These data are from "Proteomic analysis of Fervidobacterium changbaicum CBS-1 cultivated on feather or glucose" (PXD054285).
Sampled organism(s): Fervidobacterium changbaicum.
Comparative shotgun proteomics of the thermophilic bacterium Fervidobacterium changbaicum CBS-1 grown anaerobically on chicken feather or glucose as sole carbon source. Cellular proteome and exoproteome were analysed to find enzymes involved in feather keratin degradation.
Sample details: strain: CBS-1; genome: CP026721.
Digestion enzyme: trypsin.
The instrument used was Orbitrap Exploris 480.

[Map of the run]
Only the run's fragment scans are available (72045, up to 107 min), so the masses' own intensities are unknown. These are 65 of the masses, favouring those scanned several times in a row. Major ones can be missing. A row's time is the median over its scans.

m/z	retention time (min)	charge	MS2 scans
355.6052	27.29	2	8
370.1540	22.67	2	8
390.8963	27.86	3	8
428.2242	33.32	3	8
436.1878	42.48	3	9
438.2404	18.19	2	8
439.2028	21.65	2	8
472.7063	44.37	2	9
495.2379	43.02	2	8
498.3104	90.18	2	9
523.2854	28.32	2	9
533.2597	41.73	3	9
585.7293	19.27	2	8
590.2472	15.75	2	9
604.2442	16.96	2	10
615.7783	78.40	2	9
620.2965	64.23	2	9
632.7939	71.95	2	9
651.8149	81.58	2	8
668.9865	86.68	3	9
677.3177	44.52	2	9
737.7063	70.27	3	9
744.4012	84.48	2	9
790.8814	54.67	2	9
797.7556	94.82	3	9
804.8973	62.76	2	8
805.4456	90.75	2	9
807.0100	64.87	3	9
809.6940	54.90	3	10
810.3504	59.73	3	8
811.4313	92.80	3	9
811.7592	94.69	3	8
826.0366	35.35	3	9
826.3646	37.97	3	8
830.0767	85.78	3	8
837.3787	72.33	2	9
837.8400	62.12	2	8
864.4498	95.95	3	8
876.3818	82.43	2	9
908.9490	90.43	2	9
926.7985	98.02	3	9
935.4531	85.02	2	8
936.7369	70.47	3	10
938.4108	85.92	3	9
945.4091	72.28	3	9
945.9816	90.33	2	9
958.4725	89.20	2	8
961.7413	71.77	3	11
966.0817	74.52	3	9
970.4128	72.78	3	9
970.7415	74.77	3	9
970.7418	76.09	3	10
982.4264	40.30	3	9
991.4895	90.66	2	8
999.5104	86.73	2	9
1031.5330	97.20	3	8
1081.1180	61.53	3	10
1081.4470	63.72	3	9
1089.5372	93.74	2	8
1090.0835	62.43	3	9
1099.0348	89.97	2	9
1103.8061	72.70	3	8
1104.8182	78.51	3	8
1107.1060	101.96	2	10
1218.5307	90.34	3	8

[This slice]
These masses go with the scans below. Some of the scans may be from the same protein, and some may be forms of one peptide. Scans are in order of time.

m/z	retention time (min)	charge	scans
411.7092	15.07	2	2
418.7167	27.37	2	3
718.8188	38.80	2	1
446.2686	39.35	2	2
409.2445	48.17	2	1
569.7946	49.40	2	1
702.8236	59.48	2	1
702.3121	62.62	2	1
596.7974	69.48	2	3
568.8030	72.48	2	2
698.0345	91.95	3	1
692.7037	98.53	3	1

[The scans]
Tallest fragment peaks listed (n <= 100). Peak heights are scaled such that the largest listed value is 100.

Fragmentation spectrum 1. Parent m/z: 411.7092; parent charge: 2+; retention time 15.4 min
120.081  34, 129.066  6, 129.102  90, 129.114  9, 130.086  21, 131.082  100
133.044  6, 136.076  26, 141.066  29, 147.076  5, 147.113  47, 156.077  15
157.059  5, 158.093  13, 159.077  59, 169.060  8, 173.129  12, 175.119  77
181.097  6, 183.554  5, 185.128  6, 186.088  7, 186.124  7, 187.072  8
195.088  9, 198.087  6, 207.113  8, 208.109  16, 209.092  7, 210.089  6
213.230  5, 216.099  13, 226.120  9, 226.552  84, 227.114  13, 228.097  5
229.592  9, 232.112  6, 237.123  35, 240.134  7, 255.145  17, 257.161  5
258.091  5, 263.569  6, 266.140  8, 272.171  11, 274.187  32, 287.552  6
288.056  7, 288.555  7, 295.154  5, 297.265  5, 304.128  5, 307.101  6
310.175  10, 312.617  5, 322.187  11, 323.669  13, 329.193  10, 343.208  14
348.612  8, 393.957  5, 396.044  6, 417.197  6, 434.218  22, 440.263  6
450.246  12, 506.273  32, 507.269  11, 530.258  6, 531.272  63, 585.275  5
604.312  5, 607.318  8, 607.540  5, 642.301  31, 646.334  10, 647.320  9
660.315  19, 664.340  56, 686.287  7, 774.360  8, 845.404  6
Best candidate: SAGTYAPR (prob. 0.99)
From: ABC transporter substrate-binding protein (CBS1_07630, A0ABX5QSV9)
Assignments:
175.119,y1
272.171,y2
343.208,y3
506.273,y4
607.318,y5
664.340,y6
159.077,b2
216.099,b3
158.093,y1-NH3
255.145,y2-NH3
295.154,y5-H2O++
646.334,y6-H2O
647.320,y6-NH3
323.669,y6-H2O++
141.066,b2-H2O
198.087,b3-H2O
131.082,a2
129.114,immonium R
136.076,immonium Y

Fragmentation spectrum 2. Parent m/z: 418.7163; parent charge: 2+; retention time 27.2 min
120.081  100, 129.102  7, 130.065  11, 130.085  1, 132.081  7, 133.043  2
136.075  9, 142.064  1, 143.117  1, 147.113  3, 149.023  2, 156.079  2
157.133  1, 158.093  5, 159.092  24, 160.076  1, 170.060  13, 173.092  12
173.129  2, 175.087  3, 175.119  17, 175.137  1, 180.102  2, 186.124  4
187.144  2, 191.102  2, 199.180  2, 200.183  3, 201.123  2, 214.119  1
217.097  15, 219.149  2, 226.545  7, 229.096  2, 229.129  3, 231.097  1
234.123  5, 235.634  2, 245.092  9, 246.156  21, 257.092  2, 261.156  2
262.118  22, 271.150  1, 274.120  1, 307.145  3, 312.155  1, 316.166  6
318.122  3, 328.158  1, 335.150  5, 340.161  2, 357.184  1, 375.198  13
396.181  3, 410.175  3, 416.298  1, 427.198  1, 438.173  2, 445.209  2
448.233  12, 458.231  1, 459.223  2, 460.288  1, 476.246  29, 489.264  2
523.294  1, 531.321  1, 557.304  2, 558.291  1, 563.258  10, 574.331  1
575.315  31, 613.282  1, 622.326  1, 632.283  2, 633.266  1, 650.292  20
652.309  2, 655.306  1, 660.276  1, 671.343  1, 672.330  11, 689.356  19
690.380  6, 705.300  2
Best candidate: FNVTEAR (prob. 0.99)
From: ABC transporter substrate-binding protein (CBS1_07630, A0ABX5QSV9)
Assignments:
175.119,y1
246.156,y2
375.198,y3
476.246,y4
575.315,y5
689.356,y6
262.118,b2
158.093,y1-NH3
229.129,y2-NH3
357.184,y3-H2O
458.231,y4-H2O
459.223,y4-NH3
557.304,y5-H2O
558.291,y5-NH3
671.343,y6-H2O
672.330,y6-NH3
245.092,b2-NH3
445.209,b4-NH3
234.123,a2
173.129,int(VT-CO)
186.124,int(NV-CO)
201.123,int(VT)
214.119,int(NV)
231.097,int(TE)
120.081,immonium F

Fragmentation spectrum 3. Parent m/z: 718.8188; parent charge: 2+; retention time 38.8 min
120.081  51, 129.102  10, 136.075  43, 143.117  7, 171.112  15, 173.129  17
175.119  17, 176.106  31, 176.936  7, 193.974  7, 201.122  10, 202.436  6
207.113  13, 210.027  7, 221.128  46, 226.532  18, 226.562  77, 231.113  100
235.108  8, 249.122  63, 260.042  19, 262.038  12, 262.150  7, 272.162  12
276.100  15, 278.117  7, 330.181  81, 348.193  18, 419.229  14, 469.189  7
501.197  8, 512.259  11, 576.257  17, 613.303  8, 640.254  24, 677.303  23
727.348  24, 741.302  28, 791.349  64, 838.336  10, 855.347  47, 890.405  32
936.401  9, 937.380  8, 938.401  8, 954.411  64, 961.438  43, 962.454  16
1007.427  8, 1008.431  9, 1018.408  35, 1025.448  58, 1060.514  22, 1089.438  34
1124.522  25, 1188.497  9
Best candidate: FTVAYNTGNM[+15.9949]M[+15.9949]R (prob. 0.99)
From: ABC transporter substrate-binding protein (CBS1_07630, A0ABX5QSV9)
Assignments:
175.119,y1
469.189,y3
640.254,y5
741.302,y6
855.347,y7
1018.408,y8
1089.438,y9
249.122,b2
348.193,b3
419.229,b4
576.257,y5-CH4SO
677.303,y6-CH4SO
791.349,y7-CH4SO
954.411,y8-CH4SO
501.197,y8-NH3++
1025.448,y9-CH4SO
1124.522,y10-CH4SO
231.113,b2-H2O
330.181,b3-H2O
221.128,a2
143.117,int(VA-CO)
171.112,int(VA)
173.129,int(TV-CO)
201.122,int(TV)
207.113,int(AY-CO)
235.108,int(AY)
272.162,int(TVA)
120.081,immonium F
136.075,immonium Y

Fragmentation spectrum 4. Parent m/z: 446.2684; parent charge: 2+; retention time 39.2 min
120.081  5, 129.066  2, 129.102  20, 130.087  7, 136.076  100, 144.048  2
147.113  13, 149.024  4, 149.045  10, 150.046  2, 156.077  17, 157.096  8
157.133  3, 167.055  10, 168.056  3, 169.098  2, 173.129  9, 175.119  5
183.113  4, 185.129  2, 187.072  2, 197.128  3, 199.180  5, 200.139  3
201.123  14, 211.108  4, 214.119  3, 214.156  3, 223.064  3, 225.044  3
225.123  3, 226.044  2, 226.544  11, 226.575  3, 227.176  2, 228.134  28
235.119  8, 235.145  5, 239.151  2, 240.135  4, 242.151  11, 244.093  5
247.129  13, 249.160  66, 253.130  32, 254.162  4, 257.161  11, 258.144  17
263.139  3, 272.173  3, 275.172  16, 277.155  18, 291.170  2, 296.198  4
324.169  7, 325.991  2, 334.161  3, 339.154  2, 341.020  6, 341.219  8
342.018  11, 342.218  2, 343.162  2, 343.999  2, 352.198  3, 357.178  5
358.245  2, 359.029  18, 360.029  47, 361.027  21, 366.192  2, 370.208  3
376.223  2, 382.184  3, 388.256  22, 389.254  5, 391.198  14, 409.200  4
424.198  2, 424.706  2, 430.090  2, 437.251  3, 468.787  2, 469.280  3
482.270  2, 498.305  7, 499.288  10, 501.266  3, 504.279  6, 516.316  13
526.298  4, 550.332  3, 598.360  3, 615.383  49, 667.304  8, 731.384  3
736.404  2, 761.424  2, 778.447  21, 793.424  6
Best candidate: LYVQIQK (prob. 0.99)
From: ABC transporter substrate-binding protein (CBS1_07630, A0ABX5QSV9)
Assignments:
147.113,y1
275.172,y2
388.256,y3
516.316,y4
615.383,y5
778.447,y6
277.155,b2
376.223,b3
504.279,b4
129.102,y1-H2O
130.087,y1-NH3
257.161,y2-H2O
258.144,y2-NH3
498.305,y4-H2O
499.288,y4-NH3
598.360,y5-NH3
761.424,y6-NH3
249.160,a2
200.139,int(VQ-CO)
214.156,int(QI-CO)
228.134,int(VQ)
235.145,int(YV-CO)
242.151,int(QI)
263.139,int(YV)
341.219,int(VQI)
370.208,int(QIQ)
391.198,int(YVQ)
469.280,int(VQIQ)
136.076,immonium Y

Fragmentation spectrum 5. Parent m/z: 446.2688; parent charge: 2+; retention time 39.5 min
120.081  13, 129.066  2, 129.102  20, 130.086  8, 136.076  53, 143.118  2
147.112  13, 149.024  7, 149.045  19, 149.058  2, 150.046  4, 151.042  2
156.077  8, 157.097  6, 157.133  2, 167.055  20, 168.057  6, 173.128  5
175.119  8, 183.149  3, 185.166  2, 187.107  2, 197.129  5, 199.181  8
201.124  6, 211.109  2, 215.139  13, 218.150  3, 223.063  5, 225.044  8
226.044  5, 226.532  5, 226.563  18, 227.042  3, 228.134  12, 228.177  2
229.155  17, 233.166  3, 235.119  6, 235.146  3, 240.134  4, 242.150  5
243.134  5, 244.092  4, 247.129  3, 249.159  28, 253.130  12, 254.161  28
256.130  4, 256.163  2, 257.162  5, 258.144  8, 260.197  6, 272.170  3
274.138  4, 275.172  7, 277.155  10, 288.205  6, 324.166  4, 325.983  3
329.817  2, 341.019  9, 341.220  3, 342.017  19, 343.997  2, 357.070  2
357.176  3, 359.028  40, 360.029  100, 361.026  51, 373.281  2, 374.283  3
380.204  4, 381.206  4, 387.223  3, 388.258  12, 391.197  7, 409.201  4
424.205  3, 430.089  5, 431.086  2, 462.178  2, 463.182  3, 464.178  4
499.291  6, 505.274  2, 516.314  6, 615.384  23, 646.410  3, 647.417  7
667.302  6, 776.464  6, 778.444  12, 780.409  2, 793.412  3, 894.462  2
Same precursor as scan 4 and at about the same time. The peaks in common include scan 4's b2, y1, y2, y3, y4, y5 and y6.
Best candidate: LYVQIQK (prob. 0.99)
From: ABC transporter substrate-binding protein (CBS1_07630, A0ABX5QSV9)
Assignments:
147.112,y1
275.172,y2
388.258,y3
516.314,y4
615.384,y5
778.444,y6
277.155,b2
129.102,y1-H2O
130.086,y1-NH3
257.162,y2-H2O
258.144,y2-NH3
499.291,y4-NH3
249.159,a2
341.220,int(VQI)
391.197,int(YVQ)
136.076,immonium Y

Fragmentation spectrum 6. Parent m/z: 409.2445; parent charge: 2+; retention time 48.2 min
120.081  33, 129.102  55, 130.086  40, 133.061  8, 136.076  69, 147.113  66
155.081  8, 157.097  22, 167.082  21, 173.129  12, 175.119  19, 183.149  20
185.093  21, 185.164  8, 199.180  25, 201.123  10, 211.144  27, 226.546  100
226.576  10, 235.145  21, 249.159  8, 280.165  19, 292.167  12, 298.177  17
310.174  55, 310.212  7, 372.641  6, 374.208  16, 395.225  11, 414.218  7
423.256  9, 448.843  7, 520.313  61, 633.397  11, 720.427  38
Best candidate: PSLPLYK (prob. 0.99)
From: ABC transporter substrate-binding protein (CBS1_07630, A0ABX5QSV9)
Assignments:
147.113,y1
310.174,y2
423.256,y3
520.313,y4
633.397,y5
720.427,y6
185.093,b2
298.177,b3
395.225,b4
129.102,y1-H2O
130.086,y1-NH3
292.167,y2-H2O
167.082,b2-H2O
280.165,b3-H2O
157.097,a2
173.129,int(SL-CO)
183.149,int(LP-CO)
201.123,int(SL)
211.144,int(LP)
374.208,int(PLY)
136.076,immonium Y

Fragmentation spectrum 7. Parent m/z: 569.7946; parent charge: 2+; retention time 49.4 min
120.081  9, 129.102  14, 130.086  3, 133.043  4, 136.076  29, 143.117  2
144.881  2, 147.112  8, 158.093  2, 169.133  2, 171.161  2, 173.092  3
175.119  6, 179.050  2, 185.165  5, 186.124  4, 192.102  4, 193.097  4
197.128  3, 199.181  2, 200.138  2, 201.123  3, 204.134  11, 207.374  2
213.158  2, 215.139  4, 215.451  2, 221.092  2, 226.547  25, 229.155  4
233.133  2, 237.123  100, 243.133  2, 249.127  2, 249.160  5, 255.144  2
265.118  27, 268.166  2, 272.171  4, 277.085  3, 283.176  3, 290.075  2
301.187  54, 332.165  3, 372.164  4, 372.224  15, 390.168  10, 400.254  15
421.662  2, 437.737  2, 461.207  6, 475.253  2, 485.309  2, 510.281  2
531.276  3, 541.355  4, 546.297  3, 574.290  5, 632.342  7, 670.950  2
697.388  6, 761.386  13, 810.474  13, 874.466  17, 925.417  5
Best candidate: TYLEM[+15.9949]IAPGK (prob. 0.99)
From: ABC transporter substrate-binding protein (CBS1_07630, A0ABX5QSV9)
Assignments:
147.112,y1
204.134,y2
301.187,y3
372.224,y4
485.309,y5
632.342,y6
761.386,y7
874.466,y8
437.737,y8++
265.118,b2
129.102,y1-H2O
130.086,y1-NH3
186.124,y2-H2O
283.176,y3-H2O
697.388,y7-CH4SO
810.474,y8-CH4SO
237.123,a2
215.139,int(LE-CO)
243.133,int(LE)
277.085,int(EM[+15.9949])
332.165,int(M[+15.9949]IA)
390.168,int(LEM[+15.9949])
461.207,int(EM[+15.9949]IA)
136.076,immonium Y

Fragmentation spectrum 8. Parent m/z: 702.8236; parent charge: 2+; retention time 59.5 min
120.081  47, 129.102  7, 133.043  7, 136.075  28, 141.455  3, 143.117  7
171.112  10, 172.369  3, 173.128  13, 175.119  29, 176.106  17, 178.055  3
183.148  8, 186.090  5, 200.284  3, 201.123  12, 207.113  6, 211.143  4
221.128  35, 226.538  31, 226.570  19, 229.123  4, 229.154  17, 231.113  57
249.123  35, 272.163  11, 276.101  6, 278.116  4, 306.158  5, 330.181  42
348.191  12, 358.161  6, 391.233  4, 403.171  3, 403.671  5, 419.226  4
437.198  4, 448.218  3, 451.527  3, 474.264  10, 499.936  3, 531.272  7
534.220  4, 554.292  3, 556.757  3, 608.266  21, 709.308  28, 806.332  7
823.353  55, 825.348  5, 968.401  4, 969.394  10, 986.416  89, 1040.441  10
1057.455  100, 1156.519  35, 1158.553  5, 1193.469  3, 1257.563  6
Relative to scan 3, this peptide measures about 31.99 Da lighter. Recurring here: scan 3's b2, b3, b4 and y1. Shifted by that mass: that scan's y3 to 437.198, y5 to 608.266, y6 to 709.308, y7 to 823.353, y8 to 986.416.
Best candidate: FTVAYNTGNMMR (prob. 0.99)
From: ABC transporter substrate-binding protein (CBS1_07630, A0ABX5QSV9)
Assignments:
175.119,y1
306.158,y2
437.198,y3
608.266,y5
709.308,y6
823.353,y7
986.416,y8
1057.455,y9
1156.519,y10
1257.563,y11
249.123,b2
348.191,b3
419.226,b4
534.220,y4-NH3
806.332,y7-NH3
403.171,y7-H2O++
403.671,y7-NH3++
968.401,y8-H2O
969.394,y8-NH3
231.113,b2-H2O
330.181,b3-H2O
221.128,a2
391.233,a4
143.117,int(VA-CO)
171.112,int(VA)
173.128,int(TV-CO)
201.123,int(TV)
448.218,int(VAYN)
120.081,immonium F
136.075,immonium Y

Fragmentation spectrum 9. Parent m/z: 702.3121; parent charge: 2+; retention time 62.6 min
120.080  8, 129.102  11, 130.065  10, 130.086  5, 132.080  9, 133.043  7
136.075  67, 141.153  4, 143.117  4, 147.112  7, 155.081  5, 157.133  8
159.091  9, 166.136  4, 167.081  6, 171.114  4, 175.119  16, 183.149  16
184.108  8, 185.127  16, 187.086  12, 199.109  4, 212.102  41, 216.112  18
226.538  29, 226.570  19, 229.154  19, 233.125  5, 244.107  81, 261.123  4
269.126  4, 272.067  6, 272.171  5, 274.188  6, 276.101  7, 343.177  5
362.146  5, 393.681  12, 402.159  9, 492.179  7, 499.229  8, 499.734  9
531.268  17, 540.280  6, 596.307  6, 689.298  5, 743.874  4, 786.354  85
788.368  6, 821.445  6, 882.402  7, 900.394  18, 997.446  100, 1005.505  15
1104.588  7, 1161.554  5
Best candidate: GWYPNPMRPGND (prob. 0.99)
From: ABC transporter substrate-binding protein (CBS1_07630, A0ABX5QSV9)
Assignments:
402.159,y4
689.298,y6
786.354,y7
393.681,y7++
900.394,y8
997.446,y9
499.229,y9++
244.107,b2
216.112,a2
155.081,int(PG)
184.108,int(PN-CO)
212.102,int(PN)
233.125,int(YP-CO)
261.123,int(YP)
136.075,immonium Y
159.091,immonium W
499.734,y9++ isotope

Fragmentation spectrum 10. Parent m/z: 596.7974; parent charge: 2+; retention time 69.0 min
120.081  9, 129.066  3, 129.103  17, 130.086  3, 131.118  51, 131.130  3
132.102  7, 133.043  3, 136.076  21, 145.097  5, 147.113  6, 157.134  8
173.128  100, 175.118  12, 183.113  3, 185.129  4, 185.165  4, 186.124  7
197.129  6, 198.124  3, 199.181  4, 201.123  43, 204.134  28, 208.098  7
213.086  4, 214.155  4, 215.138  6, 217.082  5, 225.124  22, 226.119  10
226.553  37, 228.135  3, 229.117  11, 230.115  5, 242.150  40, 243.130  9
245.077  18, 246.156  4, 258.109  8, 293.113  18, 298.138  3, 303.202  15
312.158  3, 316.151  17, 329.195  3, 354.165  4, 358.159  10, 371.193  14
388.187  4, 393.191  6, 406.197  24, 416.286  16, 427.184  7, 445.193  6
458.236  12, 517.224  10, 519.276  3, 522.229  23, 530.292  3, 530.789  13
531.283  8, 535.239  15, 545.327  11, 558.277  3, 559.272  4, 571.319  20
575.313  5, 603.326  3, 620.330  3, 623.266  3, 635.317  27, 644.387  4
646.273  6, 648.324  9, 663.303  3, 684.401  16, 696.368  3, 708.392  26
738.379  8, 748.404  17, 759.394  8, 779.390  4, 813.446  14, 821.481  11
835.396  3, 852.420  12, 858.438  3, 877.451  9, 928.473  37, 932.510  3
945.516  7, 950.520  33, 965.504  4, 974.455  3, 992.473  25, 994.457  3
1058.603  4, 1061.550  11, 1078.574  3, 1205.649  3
Best candidate: SLDELIEM[+15.9949]AR (prob. 0.99)
From: ABC transporter substrate-binding protein (CBS1_07630, A0ABX5QSV9)
Assignments:
175.118,y1
246.156,y2
393.191,y3
522.229,y4
635.317,y5
748.404,y6
877.451,y7
992.473,y8
201.123,b2
316.151,b3
445.193,b4
558.277,b5
329.195,y3-CH4SO
458.236,y4-CH4SO
571.319,y5-CH4SO
684.401,y6-CH4SO
813.446,y7-CH4SO
928.473,y8-CH4SO
974.455,y8-H2O
183.113,b2-H2O
298.138,b3-H2O
427.184,b4-H2O
173.128,a2
358.159,int(LDE)
Probably co-isolated: LQEIYELVGK (2+), giving y1 147.113, y2 204.134, b2 242.150, y3 303.202, b3 371.193, y4 416.286, y5 545.327, y6 708.392, y7 821.481, y8 950.520, y9 1078.574

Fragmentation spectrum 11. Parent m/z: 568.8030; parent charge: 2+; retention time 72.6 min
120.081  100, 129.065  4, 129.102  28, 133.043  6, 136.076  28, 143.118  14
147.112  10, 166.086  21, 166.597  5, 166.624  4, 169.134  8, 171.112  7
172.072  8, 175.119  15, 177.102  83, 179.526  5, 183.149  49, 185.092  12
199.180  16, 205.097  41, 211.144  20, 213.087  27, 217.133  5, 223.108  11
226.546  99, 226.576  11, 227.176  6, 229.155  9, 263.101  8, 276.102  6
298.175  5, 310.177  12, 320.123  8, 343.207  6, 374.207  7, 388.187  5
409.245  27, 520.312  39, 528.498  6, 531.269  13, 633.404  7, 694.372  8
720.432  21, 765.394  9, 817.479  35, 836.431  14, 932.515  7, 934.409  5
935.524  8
Relative to scan 6, this peptide measures about 319.12 Da heavier. Recurring here: that scan's y1, y2, y4, y5 and y6.
Best candidate: GFDPSLPLYK (prob. 0.99)
From: ABC transporter substrate-binding protein (CBS1_07630, A0ABX5QSV9)
Assignments:
147.112,y1
310.177,y2
520.312,y4
633.404,y5
720.432,y6
817.479,y7
409.245,y7++
932.515,y8
205.097,b2
320.123,b3
129.102,y1-H2O
177.102,a2
183.149,int(LP-CO)
185.092,int(PS)
211.144,int(LP)
213.087,int(DP)
263.101,int(FD)
298.175,int(PSL)
374.207,int(PLY)
120.081,immonium F
136.076,immonium Y

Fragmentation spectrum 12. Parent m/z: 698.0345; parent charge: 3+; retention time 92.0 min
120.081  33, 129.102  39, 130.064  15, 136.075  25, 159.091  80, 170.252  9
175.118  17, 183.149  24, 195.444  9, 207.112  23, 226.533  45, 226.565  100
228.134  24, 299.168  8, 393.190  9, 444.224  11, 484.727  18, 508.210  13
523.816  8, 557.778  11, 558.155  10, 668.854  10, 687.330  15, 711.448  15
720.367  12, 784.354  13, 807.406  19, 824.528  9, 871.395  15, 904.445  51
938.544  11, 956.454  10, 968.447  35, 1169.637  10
Best candidate: IKVDIAALNWPSYLDAM[+15.9949]R (prob. 0.90)
From: ABC transporter substrate-binding protein (CBS1_07630, A0ABX5QSV9)
Assignments:
175.118,y1
393.190,y3
871.395,y7
968.447,y8
484.727,y8++
824.528,b8
720.367,y6-CH4SO
904.445,y8-CH4SO
299.168,int(ALN)
136.075,immonium Y
159.091,immonium W

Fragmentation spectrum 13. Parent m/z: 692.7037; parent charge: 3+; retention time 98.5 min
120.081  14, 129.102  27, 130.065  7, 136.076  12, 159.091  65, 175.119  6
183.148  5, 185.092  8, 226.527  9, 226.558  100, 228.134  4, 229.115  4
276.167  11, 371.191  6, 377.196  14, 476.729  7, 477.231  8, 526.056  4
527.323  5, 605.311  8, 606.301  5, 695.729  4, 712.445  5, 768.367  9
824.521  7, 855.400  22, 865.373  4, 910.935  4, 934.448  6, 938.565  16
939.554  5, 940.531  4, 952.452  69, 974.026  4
Against scan 12, the neutral mass is about 15.99 Da lighter. Recurring here: that scan's b8 and y1. Shifted by that mass, divided by the ion's charge: scan 12's y3 to 377.196, y7 to 855.400, y8 to 952.452, y8++ to 476.729.
Best candidate: IKVDIAALNWPSYLDAMR (prob. 0.90)
From: ABC transporter substrate-binding protein (CBS1_07630, A0ABX5QSV9)
Assignments:
175.119,y1
377.196,y3
605.311,y5
768.367,y6
855.400,y7
952.452,y8
476.729,y8++
824.521,b8
938.565,b9
934.448,y8-H2O
185.092,int(PS)
228.134,int(LN)
229.115,int(DI)
371.191,int(DIAA)
136.076,immonium Y
159.091,immonium W

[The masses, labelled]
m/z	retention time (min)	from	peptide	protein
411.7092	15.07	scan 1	SAGTYAPR	ABC transporter substrate-binding protein (A0ABX5QSV9)
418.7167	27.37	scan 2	FNVTEAR	ABC transporter substrate-binding protein (A0ABX5QSV9)
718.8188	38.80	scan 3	FTVAYNTGNM[+15.9949]M[+15.9949]R	ABC transporter substrate-binding protein (A0ABX5QSV9)
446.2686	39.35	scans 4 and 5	LYVQIQK	ABC transporter substrate-binding protein (A0ABX5QSV9)
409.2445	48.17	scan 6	PSLPLYK	ABC transporter substrate-binding protein (A0ABX5QSV9)
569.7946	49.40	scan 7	TYLEM[+15.9949]IAPGK	ABC transporter substrate-binding protein (A0ABX5QSV9)
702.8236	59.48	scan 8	FTVAYNTGNMMR	ABC transporter substrate-binding protein (A0ABX5QSV9)
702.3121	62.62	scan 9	GWYPNPMRPGND	ABC transporter substrate-binding protein (A0ABX5QSV9)
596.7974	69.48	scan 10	SLDELIEM[+15.9949]AR	ABC transporter substrate-binding protein (A0ABX5QSV9)
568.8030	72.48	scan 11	GFDPSLPLYK	ABC transporter substrate-binding protein (A0ABX5QSV9)
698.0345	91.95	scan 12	IKVDIAALNWPSYLDAM[+15.9949]R	ABC transporter substrate-binding protein (A0ABX5QSV9)
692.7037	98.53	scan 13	IKVDIAALNWPSYLDAMR	ABC transporter substrate-binding protein (A0ABX5QSV9)

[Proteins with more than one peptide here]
- Scans 1, 2, 3, 4, 5, 6, 7, 8, 9, 10, 11, 12 and 13: 10 peptides of ABC transporter substrate-binding protein (CBS1_07630, A0ABX5QSV9). These scans cover residues 408-424, 442-453, 462-489, 517-524, 544-553, 564-570 and 596-607 of its 615 residues.